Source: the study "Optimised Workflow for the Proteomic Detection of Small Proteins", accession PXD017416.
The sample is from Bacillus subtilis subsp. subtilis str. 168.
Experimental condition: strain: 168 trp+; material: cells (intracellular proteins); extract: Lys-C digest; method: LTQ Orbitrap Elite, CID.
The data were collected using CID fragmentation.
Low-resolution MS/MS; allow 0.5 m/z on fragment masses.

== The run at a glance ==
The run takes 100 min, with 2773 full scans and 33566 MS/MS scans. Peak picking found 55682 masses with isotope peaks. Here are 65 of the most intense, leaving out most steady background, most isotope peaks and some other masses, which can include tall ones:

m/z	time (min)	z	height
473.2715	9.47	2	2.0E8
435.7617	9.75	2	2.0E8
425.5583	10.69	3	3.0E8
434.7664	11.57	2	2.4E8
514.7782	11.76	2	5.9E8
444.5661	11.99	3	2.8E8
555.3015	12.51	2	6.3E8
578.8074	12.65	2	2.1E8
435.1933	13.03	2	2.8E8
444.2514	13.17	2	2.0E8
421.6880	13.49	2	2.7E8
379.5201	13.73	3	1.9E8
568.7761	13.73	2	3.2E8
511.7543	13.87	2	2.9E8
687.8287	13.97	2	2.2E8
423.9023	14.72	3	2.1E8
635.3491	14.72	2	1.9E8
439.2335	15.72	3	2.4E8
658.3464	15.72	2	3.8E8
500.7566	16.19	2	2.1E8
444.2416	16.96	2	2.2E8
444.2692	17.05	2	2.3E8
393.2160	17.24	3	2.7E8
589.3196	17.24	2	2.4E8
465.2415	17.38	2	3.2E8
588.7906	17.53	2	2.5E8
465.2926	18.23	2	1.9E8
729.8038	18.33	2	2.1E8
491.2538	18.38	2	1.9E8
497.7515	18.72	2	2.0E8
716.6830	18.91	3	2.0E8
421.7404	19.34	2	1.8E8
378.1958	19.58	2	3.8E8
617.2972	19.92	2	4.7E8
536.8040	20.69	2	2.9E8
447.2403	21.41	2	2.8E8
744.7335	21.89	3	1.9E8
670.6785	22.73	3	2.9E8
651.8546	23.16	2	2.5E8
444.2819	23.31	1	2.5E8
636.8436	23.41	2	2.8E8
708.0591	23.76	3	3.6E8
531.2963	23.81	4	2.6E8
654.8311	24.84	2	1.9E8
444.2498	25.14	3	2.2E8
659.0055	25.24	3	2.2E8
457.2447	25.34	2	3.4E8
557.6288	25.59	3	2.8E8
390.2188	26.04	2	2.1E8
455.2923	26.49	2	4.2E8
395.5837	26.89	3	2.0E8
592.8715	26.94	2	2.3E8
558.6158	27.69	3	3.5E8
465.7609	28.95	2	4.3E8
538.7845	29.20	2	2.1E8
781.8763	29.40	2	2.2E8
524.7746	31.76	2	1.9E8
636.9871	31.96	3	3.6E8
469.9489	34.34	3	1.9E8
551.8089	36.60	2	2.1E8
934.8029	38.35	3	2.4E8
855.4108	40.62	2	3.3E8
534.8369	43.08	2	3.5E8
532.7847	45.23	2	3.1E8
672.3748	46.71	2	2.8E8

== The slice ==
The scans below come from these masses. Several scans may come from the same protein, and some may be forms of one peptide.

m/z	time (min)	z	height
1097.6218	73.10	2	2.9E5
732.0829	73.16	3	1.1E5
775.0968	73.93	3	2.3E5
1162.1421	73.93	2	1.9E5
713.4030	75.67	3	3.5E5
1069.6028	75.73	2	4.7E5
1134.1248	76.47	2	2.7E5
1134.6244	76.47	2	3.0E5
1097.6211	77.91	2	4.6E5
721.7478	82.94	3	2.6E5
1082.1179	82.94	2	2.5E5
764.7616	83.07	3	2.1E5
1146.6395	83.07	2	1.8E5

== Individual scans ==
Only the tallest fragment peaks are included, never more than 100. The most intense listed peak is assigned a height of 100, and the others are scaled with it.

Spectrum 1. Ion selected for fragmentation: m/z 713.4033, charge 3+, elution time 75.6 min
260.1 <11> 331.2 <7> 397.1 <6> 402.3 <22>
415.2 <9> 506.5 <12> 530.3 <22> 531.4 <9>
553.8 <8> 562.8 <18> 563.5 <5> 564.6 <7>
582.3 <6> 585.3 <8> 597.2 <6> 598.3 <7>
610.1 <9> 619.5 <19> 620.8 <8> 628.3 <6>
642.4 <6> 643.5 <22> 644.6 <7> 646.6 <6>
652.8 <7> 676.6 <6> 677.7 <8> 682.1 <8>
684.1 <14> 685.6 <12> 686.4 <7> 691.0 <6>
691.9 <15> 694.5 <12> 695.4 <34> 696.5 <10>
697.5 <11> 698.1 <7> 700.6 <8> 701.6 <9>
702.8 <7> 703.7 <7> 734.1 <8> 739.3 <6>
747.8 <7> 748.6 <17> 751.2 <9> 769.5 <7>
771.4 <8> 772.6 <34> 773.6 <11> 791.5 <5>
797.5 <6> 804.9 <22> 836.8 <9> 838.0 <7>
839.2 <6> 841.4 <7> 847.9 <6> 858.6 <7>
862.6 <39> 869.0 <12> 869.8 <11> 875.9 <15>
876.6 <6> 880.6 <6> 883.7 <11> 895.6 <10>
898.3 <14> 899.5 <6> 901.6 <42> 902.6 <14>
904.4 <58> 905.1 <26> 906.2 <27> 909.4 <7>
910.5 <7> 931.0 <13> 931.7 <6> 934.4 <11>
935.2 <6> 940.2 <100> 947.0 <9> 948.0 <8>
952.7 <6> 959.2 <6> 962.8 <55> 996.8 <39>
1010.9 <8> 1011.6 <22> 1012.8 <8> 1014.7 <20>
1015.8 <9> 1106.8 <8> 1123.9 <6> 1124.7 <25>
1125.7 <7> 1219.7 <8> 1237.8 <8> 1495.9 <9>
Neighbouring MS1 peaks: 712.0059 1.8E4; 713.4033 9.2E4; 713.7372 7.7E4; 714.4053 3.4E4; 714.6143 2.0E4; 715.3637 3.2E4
Labelled peaks:
331.2: y3
402.3: y4
506.5: b10++
530.3: y5
531.4: y5 13C
562.8: b11++
564.6: y10++
619.5: b12++
643.5: y6
644.6: y6 13C
684.1: b13++
685.6: y12++
748.6: b14++
769.5: b8
772.6: y7
773.6: y7 13C
804.9: b15++ or y15-H2O++
862.6: y16++
869.0: b16++
880.6: b9-H2O
895.6: b17-H2O++
901.6: y8
902.6: y8 13C
904.4: b17++
906.2: y17++
940.2: b18++
962.8: y18++
996.8: b19++
1011.6: b10
1014.7: y9
1015.8: y9 13C
1124.7: b11
1125.7: b11 13C
1237.8: b12
1495.9: b14
Best hit: ITLSPEGAQ[Deamidated]LLLEEIQAALK
ID confidence: 0.99
From: Putative transition state regulator Abh (abh, P39758)

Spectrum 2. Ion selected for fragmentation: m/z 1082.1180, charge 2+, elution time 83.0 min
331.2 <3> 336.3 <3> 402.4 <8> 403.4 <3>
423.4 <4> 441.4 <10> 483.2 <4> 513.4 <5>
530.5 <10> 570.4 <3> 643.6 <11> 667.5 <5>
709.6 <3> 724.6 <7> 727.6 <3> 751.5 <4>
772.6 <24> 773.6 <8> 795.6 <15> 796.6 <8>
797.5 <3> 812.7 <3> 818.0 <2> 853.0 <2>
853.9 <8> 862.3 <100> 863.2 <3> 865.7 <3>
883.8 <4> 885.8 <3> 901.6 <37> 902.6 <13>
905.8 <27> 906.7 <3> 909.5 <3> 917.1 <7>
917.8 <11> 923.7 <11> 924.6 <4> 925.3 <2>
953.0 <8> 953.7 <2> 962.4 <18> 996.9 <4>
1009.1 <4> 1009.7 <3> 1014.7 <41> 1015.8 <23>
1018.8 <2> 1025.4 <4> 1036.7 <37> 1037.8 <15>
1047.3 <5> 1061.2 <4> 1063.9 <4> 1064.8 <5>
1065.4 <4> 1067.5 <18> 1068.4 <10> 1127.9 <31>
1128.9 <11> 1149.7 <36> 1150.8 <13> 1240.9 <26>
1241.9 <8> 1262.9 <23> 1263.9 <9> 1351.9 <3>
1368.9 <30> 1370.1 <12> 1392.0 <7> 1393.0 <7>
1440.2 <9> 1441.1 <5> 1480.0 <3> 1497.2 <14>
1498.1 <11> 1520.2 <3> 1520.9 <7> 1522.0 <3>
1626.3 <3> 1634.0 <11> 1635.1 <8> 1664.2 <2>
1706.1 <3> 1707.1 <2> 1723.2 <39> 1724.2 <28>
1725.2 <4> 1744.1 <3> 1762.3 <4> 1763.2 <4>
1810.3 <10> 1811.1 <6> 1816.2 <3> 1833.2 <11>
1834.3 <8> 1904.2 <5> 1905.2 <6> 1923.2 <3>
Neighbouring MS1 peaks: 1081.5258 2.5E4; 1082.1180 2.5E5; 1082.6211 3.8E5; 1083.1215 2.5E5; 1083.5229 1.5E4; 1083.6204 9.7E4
Compared with scan 1, the neutral mass is about 25.03 Da heavier. The peaks in common include that scan's y5, y6, y7, y8, y9, y16++, y17++ and y18++. Shifted by that mass: that scan's b10 to 1036.7, b11 to 1149.7, b12 to 1262.9, b14 to 1520.9.
Labelled peaks:
331.2: y3
336.3: b3-H2O
402.4: y4
403.4: y4 13C
423.4: b4-H2O
441.4: b4
513.4: y5-NH3
530.5: y5
643.6: y6
667.5: b6
724.6: b7
772.6: y7
773.6: y7 13C
795.6: b8
796.6: b8 13C
862.3: y16++
901.6: y8
902.6: y8 13C
905.8: y17++
923.7: b9
924.6: b9 13C
962.4: y18++
1014.7: y9
1015.8: y9 13C
1018.8: b10-H2O
1036.7: b10
1037.8: b10 13C
1127.9: y10
1128.9: y10 13C
1149.7: b11
1150.8: b11 13C
1240.9: y11
1241.9: y11 13C
1262.9: b12
1263.9: b12 13C
1351.9: y12-NH3
1368.9: y12
1370.1: y12 13C
1392.0: b13
1480.0: y14-NH3
1497.2: y14
1498.1: y14 13C
1520.9: b14
1522.0: b14 13C
1634.0: b15
1635.1: b15 13C
1706.1: y16-NH3
1707.1: y16-NH3 13C
1723.2: y16
1724.2: y16 13C
1744.1: b16-H2O
1810.3: y17
1811.1: y17 13C
1816.2: b17-NH3
1833.2: b17
1834.3: b17 13C
1904.2: b18
1923.2: y18
Best hit: [Delta:H(2)C(2)]-ITLSPEGAQLLLEEIQAALK
ID confidence: 0.85
From: Putative transition state regulator Abh (abh, P39758)

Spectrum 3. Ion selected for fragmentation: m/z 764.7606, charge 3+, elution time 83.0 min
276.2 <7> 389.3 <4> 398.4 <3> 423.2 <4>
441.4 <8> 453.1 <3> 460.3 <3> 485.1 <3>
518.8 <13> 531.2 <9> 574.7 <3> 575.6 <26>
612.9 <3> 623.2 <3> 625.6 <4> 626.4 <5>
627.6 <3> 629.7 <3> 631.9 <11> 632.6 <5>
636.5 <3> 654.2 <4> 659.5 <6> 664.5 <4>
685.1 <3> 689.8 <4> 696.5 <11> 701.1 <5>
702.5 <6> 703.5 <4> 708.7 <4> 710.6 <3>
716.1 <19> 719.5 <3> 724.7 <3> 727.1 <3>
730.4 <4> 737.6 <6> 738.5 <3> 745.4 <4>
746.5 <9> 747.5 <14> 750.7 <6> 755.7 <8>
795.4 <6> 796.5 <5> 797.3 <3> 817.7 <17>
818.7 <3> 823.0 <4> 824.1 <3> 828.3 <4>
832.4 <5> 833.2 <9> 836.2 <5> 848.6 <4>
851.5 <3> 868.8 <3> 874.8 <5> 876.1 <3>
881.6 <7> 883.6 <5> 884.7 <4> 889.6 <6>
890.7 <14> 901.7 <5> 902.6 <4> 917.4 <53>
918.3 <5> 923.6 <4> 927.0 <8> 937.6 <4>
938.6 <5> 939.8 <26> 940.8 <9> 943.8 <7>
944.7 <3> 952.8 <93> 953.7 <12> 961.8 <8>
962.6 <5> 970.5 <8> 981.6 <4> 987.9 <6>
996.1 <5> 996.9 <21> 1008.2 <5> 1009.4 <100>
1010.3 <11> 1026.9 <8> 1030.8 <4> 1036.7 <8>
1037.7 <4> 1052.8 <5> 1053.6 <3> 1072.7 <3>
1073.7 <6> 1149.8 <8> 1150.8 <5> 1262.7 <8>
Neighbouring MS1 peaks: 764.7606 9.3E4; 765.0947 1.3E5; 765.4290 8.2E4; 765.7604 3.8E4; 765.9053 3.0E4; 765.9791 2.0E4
Compared with scan 2, this peptide measures about 129.04 Da heavier. Recurring here: that scan's b4, b8, b9, b10, b11 and b12. Shifted by that mass, divided by the ion's charge: that scan's y3 to 460.3 (y4 here), y4 to 531.2 (y5 here), y5 to 659.5 (y6 here), y7 to 901.7 (y8 here), y17++ to 970.5 (y18++ here).
Labelled peaks:
276.2: y2
389.3: y3
441.4: b4
460.3: y4
518.8: b10++
531.2: y5
575.6: b11++
631.9: b12++
659.5: y6
696.5: b13++ or a7
795.4: b8
817.7: b15++
901.7: y8
917.4: b17++
923.6: b9
952.8: b18++
970.5: y18++
1009.4: b19++
1026.9: y19++
1036.7: b10
1037.7: b10 13C
1149.8: b11
1150.8: b11 13C
1262.7: b12
Best hit: [Delta:H(2)C(2)]-ITLSPEGAQLLLEEIQAALKE
ID confidence: 0.80
From: Putative transition state regulator Abh (abh, P39758), if the peptide is right

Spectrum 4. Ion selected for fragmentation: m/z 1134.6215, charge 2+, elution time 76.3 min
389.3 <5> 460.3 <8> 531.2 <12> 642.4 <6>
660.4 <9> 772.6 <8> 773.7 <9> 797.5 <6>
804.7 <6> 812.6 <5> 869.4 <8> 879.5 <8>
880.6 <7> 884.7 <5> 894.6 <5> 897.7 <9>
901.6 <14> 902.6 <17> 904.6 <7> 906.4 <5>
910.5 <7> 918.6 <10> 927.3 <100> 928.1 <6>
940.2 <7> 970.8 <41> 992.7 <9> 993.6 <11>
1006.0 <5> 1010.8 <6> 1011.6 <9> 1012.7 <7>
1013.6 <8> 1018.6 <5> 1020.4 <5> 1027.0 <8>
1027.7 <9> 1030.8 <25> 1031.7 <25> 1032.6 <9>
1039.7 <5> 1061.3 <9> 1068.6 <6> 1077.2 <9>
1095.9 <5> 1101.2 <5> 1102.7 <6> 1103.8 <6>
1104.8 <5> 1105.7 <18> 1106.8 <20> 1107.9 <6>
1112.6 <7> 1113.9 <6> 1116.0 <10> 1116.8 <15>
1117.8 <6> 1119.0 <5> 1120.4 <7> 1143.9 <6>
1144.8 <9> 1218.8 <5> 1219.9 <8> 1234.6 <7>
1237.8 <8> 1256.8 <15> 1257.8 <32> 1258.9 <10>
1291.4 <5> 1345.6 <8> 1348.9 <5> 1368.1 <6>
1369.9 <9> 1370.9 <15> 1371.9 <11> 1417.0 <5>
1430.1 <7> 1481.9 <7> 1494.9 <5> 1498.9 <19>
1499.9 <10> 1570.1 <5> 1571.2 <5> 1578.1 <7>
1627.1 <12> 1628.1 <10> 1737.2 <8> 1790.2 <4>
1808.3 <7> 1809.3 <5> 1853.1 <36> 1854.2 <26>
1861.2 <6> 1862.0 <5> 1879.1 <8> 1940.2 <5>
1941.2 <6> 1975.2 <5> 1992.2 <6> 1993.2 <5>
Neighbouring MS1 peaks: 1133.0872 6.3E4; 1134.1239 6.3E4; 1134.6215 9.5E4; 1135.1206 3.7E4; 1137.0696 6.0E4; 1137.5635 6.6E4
Labelled peaks:
389.3: y3
460.3: y4
642.4: y6-H2O
660.4: y6
773.7: y7
879.5: b9-H2O
884.7: y8-H2O
897.7: b9
902.6: y8
927.3: y17++
970.8: y18++
992.7: b10-H2O
993.6: b10-NH3
1010.8: b10
1013.6: y9-H2O
1027.0: y19++
1031.7: y9
1032.6: y9 13C
1105.7: b11-H2O
1106.8: b11-NH3
1107.9: b11-NH3 13C
1144.8: y10
1218.8: b12-H2O
1219.9: b12-NH3
1257.8: y11
1258.9: y11 13C
1348.9: b13-NH3
1370.9: y12
1371.9: y12 13C
1481.9: y13-NH3
1494.9: b14
1498.9: y13
1499.9: y13 13C
1570.1: y14
1571.2: y14 13C
1627.1: y15
1628.1: y15 13C
1737.2: b16
1790.2: b17-H2O
1853.1: y17
1854.2: y17 13C
1861.2: b18-H2O
1879.1: b18
1940.2: y18
1941.2: y18 13C
1975.2: b19-NH3
1992.2: b19
1993.2: b19 13C
Best hit: ITLSPEGAQLLLEEIQ[Deamidated]AALKE isolated at M+1
ID confidence: 0.90
From: Putative transition state regulator Abh (abh, P39758)

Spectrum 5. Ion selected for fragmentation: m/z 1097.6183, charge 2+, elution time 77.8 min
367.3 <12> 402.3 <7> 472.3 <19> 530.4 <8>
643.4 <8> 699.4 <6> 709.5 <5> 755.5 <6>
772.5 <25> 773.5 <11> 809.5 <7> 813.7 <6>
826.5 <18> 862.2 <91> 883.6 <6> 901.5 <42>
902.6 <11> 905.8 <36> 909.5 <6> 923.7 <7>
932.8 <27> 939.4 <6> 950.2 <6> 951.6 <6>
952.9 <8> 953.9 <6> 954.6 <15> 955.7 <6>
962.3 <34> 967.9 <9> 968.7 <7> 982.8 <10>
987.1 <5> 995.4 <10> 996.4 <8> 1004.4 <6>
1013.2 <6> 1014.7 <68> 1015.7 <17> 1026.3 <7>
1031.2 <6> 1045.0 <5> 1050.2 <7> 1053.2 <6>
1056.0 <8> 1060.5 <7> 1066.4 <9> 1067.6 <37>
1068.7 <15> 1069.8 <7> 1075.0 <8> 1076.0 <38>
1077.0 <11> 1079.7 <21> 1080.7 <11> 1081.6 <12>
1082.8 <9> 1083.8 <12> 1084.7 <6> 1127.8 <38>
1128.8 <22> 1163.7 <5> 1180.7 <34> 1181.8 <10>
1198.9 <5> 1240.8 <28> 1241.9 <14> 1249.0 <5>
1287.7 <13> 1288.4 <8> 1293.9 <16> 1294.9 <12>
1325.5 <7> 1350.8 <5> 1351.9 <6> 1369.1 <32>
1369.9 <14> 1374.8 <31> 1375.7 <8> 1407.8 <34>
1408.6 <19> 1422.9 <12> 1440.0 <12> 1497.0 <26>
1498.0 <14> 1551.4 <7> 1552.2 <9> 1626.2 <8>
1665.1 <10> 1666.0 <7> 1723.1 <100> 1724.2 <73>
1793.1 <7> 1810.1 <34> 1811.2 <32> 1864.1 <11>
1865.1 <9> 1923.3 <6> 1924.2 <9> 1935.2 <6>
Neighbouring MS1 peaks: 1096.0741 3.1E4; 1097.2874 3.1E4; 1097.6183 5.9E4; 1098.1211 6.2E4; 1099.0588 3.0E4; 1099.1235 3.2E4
Compared with scan 2, this peptide measures about 31.00 Da heavier. Recurring here: scan 2's y10, y11, y14, y16, y16++, y17, y17++ and y18++. Moved by the same mass: scan 2's b4 to 472.3, b8 to 826.5, b9 to 954.6, b10 to 1067.6, b11 to 1180.7.
Labelled peaks:
367.3: b3-H2O
402.3: y4
472.3: b4
530.4: y5
643.4: y6
772.5: y7
773.5: y7 13C
809.5: b8-NH3
813.7: y15++
826.5: b8
862.2: y16++
883.6: y8-H2O
901.5: y8
902.6: y8 13C
905.8: y17++
954.6: b9
955.7: b9 13C
962.3: y18++
1014.7: y9
1015.7: y9 13C
1067.6: b10
1068.7: b10 13C
1127.8: y10
1128.8: y10 13C
1163.7: b11-NH3
1180.7: b11
1181.8: b11 13C
1240.8: y11
1241.9: y11 13C
1293.9: b12
1294.9: b12 13C
1350.8: y12-H2O
1351.9: y12-NH3
1422.9: b13 or y13-NH3
1440.0: y13
1497.0: y14
1498.0: y14 13C
1665.1: b15
1666.0: b15 13C
1723.1: y16
1724.2: y16 13C
1810.1: y17
1811.2: y17 13C
1864.1: b17
1865.1: b17 13C
1935.2: b18
Best hit: [Carbamidomethyl]-ITLSPEGAQLLLEEIQAALK
ID confidence: 0.70
From: Putative transition state regulator Abh (abh, P39758), if the peptide is right

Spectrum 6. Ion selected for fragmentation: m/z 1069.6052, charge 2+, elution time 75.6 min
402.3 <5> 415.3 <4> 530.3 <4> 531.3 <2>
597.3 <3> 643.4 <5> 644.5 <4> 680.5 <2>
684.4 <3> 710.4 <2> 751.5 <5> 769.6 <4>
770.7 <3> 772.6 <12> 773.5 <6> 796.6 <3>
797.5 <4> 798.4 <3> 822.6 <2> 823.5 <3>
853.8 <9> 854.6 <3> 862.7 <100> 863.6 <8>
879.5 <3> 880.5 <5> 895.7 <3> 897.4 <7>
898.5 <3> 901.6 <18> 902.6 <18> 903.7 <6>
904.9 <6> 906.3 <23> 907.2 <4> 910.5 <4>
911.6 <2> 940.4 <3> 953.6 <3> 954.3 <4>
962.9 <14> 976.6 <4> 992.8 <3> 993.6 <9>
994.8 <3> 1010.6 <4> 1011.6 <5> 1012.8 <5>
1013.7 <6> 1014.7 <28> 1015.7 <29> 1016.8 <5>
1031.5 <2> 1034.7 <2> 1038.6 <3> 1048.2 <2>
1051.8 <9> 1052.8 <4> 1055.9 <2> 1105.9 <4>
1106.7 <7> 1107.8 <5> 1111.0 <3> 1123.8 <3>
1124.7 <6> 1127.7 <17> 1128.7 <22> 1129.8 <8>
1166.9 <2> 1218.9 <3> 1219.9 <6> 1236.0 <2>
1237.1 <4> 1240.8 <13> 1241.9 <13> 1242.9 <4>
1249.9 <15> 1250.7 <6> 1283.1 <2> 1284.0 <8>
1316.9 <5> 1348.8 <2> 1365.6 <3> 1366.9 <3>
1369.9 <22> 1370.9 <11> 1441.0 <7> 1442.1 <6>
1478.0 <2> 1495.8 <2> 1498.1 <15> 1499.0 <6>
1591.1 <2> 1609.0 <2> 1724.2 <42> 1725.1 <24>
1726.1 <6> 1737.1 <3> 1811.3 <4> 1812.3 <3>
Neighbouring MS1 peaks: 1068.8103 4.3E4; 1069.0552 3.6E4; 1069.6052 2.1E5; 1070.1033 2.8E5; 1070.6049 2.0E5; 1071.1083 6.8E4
The same neutral mass as scan 1, in a different charge state and at about the same time. The peaks in common include that scan's y4, y5, y7, y8, y9, y16++, y17++ and y18++.
Labelled peaks:
402.3: y4
415.3: b4
530.3: y5
680.5: b7-H2O
751.5: b8-H2O
769.6: b8
772.6: y7
773.5: y7 13C
853.8: y16-H2O++
862.7: y16++
880.5: b9-H2O
901.6: y8
906.3: y17++
962.9: y18++
993.6: b10-H2O
994.8: b10-H2O 13C
1011.6: b10
1014.7: y9
1106.7: b11-H2O
1124.7: b11
1127.7: y10
1240.8: y11
1348.8: b13-H2O
1366.9: b13
1369.9: y12
1370.9: y12 13C
1441.0: y13
1442.1: y13 13C
1495.8: b14
1498.1: y14
1499.0: y14 13C
1724.2: y16
1725.1: y16 13C
1737.1: b16
Best hit: ITLSPEGAQ[Deamidated]LLLEEIQAALK
ID confidence: 0.60
Not ruled out: ITLSPEGAQLLLEEIQ[Deamidated]AALK (0.10)
Too few site-determining ions to place the modification firmly.
From: Putative transition state regulator Abh (abh, P39758), if the peptide is right

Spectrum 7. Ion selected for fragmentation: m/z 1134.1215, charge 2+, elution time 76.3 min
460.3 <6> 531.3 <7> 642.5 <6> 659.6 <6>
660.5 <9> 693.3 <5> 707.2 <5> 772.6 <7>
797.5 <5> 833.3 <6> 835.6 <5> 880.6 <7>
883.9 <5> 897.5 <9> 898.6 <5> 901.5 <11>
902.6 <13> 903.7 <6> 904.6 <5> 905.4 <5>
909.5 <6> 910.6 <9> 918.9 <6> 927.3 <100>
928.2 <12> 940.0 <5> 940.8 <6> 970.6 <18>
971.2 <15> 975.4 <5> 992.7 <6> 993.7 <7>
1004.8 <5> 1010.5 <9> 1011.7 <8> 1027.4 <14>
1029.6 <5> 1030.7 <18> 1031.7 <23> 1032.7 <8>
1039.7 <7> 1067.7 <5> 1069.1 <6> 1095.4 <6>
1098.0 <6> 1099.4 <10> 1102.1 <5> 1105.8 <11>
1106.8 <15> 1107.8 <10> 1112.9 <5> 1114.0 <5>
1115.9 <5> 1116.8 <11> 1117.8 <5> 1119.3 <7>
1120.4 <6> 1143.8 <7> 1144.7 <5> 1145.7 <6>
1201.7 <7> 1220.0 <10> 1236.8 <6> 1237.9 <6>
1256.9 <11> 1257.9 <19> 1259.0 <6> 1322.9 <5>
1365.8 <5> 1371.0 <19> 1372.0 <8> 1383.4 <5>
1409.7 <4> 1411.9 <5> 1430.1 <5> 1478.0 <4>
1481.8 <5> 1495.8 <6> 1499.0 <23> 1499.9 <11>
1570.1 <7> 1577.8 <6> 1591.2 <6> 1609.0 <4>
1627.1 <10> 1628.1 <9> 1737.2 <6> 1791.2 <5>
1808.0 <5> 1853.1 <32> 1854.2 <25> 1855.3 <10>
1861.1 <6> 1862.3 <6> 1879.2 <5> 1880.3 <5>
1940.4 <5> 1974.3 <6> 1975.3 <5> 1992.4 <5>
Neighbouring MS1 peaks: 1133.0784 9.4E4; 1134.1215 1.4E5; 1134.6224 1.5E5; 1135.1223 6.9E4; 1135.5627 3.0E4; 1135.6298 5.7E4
Labelled peaks: none
Best hit: not identified

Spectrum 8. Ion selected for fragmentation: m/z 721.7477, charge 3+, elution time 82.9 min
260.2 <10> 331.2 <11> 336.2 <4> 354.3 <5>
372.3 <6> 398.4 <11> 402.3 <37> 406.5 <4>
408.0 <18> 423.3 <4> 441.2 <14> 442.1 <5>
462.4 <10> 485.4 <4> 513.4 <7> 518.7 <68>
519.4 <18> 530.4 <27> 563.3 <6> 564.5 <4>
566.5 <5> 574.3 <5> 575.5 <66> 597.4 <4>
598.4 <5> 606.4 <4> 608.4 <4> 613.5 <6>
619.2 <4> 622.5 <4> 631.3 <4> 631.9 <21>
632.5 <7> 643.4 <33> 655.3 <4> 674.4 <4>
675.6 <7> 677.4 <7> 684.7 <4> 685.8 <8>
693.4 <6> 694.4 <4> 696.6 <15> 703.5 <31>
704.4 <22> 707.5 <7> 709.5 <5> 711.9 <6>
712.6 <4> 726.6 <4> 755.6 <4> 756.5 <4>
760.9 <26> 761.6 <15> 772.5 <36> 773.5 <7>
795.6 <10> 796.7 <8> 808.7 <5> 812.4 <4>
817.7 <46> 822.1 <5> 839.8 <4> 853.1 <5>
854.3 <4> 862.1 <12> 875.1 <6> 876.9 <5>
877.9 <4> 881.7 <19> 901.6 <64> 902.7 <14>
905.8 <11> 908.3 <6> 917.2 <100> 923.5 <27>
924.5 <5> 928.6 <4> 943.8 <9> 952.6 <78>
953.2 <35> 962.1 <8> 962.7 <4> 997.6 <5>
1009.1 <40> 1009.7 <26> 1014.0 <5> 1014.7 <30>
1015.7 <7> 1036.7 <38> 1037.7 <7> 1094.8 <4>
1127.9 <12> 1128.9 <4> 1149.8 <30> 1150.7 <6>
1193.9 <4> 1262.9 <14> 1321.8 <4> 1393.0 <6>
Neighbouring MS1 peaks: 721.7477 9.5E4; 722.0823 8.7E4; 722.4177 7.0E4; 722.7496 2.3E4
The same neutral mass as scan 2, at another charge and at about the same time. Shared peaks include scan 2's y6, y7, y8, y9, y10, y16++, y17++ and y18++.
Labelled peaks:
260.2: y2
331.2: y3
354.3: b3
398.4: b8++
402.3: y4
423.3: b4-H2O
441.2: b4
442.1: b4 13C
462.4: b9++
513.4: y5-NH3
518.7: b10++
530.4: y5
575.5: b11++
631.9: b12++
643.4: y6
696.6: b13++
760.9: b14++
772.5: y7
773.5: y7 13C
795.6: b8
817.7: b15++
862.1: y16++
881.7: b16++
901.6: y8
902.7: y8 13C
905.8: y17++
917.2: b17++
923.5: b9
924.5: b9 13C
943.8: b18-H2O++
952.6: b18++
962.1: y18++
1009.1: b19++
1014.7: y9
1015.7: y9 13C
1036.7: b10
1037.7: b10 13C
1127.9: y10
1128.9: y10 13C
1149.8: b11
1150.7: b11 13C
1262.9: b12
Best hit: [Delta:H(2)C(2)]-ITLSPEGAQLLLEEIQAALK
ID confidence: 0.70
From: Putative transition state regulator Abh (abh, P39758), if the peptide is right

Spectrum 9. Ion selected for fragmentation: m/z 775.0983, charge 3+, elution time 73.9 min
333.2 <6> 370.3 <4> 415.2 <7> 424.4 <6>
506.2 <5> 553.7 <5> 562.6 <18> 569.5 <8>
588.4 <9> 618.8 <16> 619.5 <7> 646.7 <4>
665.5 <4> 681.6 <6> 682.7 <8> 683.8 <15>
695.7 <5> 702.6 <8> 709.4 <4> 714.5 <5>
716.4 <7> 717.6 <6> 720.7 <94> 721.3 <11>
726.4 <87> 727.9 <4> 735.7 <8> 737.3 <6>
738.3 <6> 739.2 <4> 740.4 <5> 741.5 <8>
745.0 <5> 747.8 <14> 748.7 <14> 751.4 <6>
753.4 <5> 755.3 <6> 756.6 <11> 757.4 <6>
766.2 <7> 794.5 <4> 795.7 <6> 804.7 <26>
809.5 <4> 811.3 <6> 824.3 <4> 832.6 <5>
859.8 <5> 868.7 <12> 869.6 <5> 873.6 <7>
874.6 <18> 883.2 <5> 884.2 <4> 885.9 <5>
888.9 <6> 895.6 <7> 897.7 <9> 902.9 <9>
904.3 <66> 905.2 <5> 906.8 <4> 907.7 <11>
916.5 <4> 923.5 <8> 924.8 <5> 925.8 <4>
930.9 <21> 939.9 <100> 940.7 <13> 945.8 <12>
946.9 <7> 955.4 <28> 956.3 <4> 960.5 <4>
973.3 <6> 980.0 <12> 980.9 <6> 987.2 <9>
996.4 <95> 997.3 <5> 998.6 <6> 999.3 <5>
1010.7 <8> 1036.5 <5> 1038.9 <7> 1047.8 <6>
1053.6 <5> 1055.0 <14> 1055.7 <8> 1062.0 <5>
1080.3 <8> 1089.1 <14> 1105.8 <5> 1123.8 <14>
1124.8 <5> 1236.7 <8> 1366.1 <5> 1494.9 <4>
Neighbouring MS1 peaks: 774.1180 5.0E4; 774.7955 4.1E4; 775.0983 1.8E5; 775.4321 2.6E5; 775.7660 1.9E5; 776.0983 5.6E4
Labelled peaks:
333.2: y2
562.6: b11++
588.4: y5
618.8: b12++
683.8: b13++
716.4: y6
747.8: b14++
751.4: b8-H2O
804.7: b15++ or y14-H2O++
868.7: b16++
897.7: y16-H2O++ or b9
904.3: b17++
939.9: b18++
955.4: y17++
987.2: b19-H2O++
996.4: b19++
998.6: y18++
1010.7: b10
1055.0: y19++
1123.8: b11
1124.8: b11 13C
1236.7: b12
1494.9: b14
Best hit: ITLSPEGAQLLLEEIQAALKE[Carbamidomethyl]
ID confidence: 0.25
Not ruled out: ITLSPEGAQLLLEEIQAALK[Carbamidomethyl]E (0.10)
Too few site-determining ions to place the modification firmly.
From: Putative transition state regulator Abh (abh, P39758), if the peptide is right

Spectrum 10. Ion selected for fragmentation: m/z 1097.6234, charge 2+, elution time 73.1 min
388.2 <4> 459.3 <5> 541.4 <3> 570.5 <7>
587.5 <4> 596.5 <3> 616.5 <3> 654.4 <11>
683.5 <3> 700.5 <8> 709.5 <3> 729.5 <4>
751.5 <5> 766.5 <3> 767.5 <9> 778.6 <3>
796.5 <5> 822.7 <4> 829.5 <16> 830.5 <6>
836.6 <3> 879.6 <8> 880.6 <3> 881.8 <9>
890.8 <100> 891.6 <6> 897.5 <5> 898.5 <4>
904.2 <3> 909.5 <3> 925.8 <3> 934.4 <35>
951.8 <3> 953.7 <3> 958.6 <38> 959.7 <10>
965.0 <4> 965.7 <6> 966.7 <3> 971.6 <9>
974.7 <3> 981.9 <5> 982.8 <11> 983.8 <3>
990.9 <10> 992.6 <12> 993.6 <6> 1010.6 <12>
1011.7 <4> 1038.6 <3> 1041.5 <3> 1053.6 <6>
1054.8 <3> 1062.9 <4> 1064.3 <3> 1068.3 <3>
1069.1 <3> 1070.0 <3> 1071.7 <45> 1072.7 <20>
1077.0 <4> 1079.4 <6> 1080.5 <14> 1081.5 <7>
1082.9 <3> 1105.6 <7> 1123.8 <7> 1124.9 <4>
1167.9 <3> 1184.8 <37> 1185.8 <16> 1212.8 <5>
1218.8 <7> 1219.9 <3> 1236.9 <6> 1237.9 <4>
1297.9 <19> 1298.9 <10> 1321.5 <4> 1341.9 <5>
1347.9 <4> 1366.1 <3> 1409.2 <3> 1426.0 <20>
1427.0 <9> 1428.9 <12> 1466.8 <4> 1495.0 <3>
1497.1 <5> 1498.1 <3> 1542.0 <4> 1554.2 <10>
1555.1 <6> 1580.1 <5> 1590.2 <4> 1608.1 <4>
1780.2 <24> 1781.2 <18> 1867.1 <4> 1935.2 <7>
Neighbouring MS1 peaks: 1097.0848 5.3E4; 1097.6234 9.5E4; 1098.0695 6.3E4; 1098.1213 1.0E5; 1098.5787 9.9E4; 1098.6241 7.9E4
Labelled peaks: none
Best hit: unknown

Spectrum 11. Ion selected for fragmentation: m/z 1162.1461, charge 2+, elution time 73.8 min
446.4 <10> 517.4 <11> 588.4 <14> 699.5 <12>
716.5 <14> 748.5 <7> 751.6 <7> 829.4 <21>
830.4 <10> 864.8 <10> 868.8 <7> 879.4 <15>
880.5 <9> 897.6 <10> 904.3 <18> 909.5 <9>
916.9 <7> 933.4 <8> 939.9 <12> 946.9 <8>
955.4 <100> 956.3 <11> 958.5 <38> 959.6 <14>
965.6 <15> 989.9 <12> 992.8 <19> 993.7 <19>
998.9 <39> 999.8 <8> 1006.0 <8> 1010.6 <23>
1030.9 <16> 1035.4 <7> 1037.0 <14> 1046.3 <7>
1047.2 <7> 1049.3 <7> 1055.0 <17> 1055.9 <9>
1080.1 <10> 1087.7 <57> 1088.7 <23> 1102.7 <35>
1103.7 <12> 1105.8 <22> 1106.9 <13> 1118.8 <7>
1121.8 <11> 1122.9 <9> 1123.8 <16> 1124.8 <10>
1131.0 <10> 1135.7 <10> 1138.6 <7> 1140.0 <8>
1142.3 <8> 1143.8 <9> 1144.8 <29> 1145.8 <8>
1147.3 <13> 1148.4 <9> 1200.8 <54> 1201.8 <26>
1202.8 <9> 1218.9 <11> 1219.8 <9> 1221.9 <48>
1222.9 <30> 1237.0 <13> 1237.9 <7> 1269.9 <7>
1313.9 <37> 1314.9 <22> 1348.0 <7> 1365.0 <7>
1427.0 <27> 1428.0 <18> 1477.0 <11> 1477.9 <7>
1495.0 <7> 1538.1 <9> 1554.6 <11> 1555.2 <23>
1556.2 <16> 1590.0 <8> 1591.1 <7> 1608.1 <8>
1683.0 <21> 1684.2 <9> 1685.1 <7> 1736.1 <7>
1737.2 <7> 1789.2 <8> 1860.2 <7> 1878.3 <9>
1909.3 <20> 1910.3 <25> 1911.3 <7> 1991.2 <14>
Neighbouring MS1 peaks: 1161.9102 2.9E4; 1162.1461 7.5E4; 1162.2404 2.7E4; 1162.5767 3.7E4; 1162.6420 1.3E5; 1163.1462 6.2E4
Labelled peaks:
446.4: y3
517.4: y4
588.4: y5
699.5: y6-NH3
716.5: y6
751.6: b8-H2O
829.4: y7
830.4: y7 13C
897.6: b9
955.4: y17++
958.5: y8
959.6: y8 13C
992.8: b10-H2O
993.7: b10-NH3
998.9: y18++
1010.6: b10
1046.3: y19-H2O++
1087.7: y9
1088.7: y9 13C
1105.8: b11-H2O or y20++
1123.8: b11
1124.8: b11 13C
1200.8: y10
1201.8: y10 13C
1218.9: b12-H2O
1237.0: b12
1237.9: b12 13C
1313.9: y11
1314.9: y11 13C
1348.0: b13-H2O
1427.0: y12
1428.0: y12 13C
1477.0: b14-H2O
1495.0: b14
1538.1: y13-NH3
1555.2: y13
1556.2: y13 13C
1590.0: b15-H2O
1683.0: y15
1684.2: y15 13C
1736.1: b16
1737.2: b16 13C
1789.2: b17-H2O
1860.2: b18-H2O
1878.3: b18
1909.3: y17
1910.3: y17 13C
1991.2: b19
Best hit: ITLSPEGAQLLLEEIQAALK[Carbamidomethyl]E
ID confidence: 0.45
Not ruled out: ITLSPEGAQLLLEEIQAALKE[Carbamidomethyl] (0.30)
Too few site-determining ions to place the modification firmly.
From: Putative transition state regulator Abh (abh, P39758), if the peptide is right

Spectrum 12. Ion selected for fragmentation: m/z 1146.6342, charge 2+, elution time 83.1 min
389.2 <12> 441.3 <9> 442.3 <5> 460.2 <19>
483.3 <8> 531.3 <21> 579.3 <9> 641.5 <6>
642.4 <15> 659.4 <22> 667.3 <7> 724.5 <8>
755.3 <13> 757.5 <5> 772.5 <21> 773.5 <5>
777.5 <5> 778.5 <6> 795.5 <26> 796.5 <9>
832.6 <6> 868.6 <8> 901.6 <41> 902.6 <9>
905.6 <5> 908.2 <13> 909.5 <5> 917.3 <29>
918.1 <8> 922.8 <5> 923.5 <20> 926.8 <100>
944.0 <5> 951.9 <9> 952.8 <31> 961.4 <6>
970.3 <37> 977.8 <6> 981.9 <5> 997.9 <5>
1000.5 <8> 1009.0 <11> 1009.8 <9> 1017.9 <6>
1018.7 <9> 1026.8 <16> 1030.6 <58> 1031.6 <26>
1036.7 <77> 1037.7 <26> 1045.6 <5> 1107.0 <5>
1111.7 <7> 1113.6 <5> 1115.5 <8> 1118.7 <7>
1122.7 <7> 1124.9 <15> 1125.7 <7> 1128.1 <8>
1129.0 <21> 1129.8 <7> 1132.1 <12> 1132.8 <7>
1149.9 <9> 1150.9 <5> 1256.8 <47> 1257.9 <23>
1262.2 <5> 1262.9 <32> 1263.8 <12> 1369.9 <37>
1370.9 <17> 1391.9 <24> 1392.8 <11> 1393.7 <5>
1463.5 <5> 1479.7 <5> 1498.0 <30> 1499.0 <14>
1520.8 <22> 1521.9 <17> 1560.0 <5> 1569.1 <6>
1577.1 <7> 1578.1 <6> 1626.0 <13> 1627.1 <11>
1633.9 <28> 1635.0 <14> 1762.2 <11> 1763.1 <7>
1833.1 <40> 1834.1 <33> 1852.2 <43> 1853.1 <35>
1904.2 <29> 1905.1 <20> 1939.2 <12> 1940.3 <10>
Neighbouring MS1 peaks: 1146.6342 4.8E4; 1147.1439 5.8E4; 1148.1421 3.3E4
Against scan 2, the neutral mass is about 129.03 Da heavier. Recurring here: scan 2's b9, b10, b12, b13, b14, b15, b17 and b18. Moved by the same mass: that scan's y4 to 531.3 (y5 here), y5 to 659.4 (y6 here), y6 to 772.5 (y7 here), y7 to 901.6 (y8 here), y8 to 1030.6 (y9 here).
Labelled peaks:
389.2: y3
441.3: b4
531.3: y5
641.5: y6-H2O
642.4: y6-NH3
659.4: y6
667.3: b6
724.5: b7
772.5: y7
773.5: y7 13C
777.5: b8-H2O
778.5: b8-NH3
795.5: b8
796.5: b8 13C
901.6: y8
902.6: y8 13C
905.6: b9-H2O
923.5: b9
926.8: y17++
970.3: y18++
1018.7: b10-H2O
1026.8: y19++
1030.6: y9
1031.6: y9 13C
1036.7: b10
1037.7: b10 13C
1132.8: b11-NH3
1256.8: y11
1257.9: y11 13C
1262.9: b12
1263.8: b12 13C
1369.9: y12
1370.9: y12 13C
1391.9: b13
1392.8: b13 13C
1498.0: y13
1499.0: y13 13C
1520.8: b14
1521.9: b14 13C
1626.0: y15
1627.1: y15 13C
1633.9: b15
1635.0: b15 13C
1762.2: b16
1763.1: b16 13C
1833.1: b17
1834.1: b17 13C
1852.2: y17
1853.1: y17 13C
1904.2: b18
1905.1: b18 13C
1939.2: y18
1940.3: y18 13C
Best hit: [Delta:H(2)C(2)]-ITLSPEGAQLLLEEIQAALKE
ID confidence: 0.85
From: Putative transition state regulator Abh (abh, P39758)

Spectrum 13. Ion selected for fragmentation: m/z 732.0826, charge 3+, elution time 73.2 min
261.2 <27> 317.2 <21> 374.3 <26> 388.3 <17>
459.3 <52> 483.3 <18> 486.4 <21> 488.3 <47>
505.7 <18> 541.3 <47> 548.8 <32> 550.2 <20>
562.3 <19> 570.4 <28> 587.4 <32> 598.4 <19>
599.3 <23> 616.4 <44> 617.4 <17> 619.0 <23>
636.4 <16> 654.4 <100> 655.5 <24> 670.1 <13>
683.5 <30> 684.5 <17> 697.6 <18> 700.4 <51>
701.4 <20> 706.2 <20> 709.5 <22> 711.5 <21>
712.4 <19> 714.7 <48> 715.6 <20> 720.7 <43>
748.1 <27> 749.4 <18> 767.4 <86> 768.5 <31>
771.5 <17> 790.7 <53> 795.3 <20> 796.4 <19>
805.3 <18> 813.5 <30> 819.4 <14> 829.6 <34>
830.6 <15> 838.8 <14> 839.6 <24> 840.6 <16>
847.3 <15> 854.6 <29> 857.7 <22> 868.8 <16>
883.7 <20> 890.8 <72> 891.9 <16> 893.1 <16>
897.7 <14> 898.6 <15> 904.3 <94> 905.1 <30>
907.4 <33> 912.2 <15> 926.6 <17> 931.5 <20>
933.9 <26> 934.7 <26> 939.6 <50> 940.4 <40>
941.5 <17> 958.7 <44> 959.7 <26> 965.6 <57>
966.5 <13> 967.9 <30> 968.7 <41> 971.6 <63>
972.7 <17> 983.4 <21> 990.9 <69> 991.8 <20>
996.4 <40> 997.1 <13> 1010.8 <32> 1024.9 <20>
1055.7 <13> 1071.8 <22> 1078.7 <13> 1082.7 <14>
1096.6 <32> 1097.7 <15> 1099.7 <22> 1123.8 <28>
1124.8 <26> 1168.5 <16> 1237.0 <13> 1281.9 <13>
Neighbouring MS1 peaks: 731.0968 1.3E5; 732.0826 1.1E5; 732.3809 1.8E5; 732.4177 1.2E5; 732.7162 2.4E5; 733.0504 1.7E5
Labelled peaks: none
Best hit: unknown

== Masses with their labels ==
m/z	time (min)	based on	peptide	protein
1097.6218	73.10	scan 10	unlabelled	-
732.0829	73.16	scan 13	unlabelled	-
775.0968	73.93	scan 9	ITLSPEGAQLLLEEIQAALKE[Carbamidomethyl] (only a guess)	abh, if the peptide is right
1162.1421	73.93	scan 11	ITLSPEGAQLLLEEIQAALK[Carbamidomethyl]E (only a guess)	abh, if the peptide is right
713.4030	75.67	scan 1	ITLSPEGAQ[Deamidated]LLLEEIQAALK	abh
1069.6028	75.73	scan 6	ITLSPEGAQ[Deamidated]LLLEEIQAALK (uncertain)	abh, if the peptide is right
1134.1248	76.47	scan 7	unlabelled	-
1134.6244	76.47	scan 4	ITLSPEGAQLLLEEIQ[Deamidated]AALKE isolated at M+1	abh
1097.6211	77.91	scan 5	[Carbamidomethyl]-ITLSPEGAQLLLEEIQAALK (uncertain)	abh, if the peptide is right
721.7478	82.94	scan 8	[Delta:H(2)C(2)]-ITLSPEGAQLLLEEIQAALK (uncertain)	abh, if the peptide is right
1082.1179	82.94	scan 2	[Delta:H(2)C(2)]-ITLSPEGAQLLLEEIQAALK	abh
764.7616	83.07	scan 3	[Delta:H(2)C(2)]-ITLSPEGAQLLLEEIQAALKE (uncertain)	abh, if the peptide is right
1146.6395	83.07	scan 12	[Delta:H(2)C(2)]-ITLSPEGAQLLLEEIQAALKE	abh

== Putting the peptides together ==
- Scans 1, 2, 4 and 12: 2 peptides of Putative transition state regulator Abh (abh, P39758). These scans cover residues 72-92 of its 92 residues. Scans 3, 5, 6, 8, 9 and 11 may belong here too.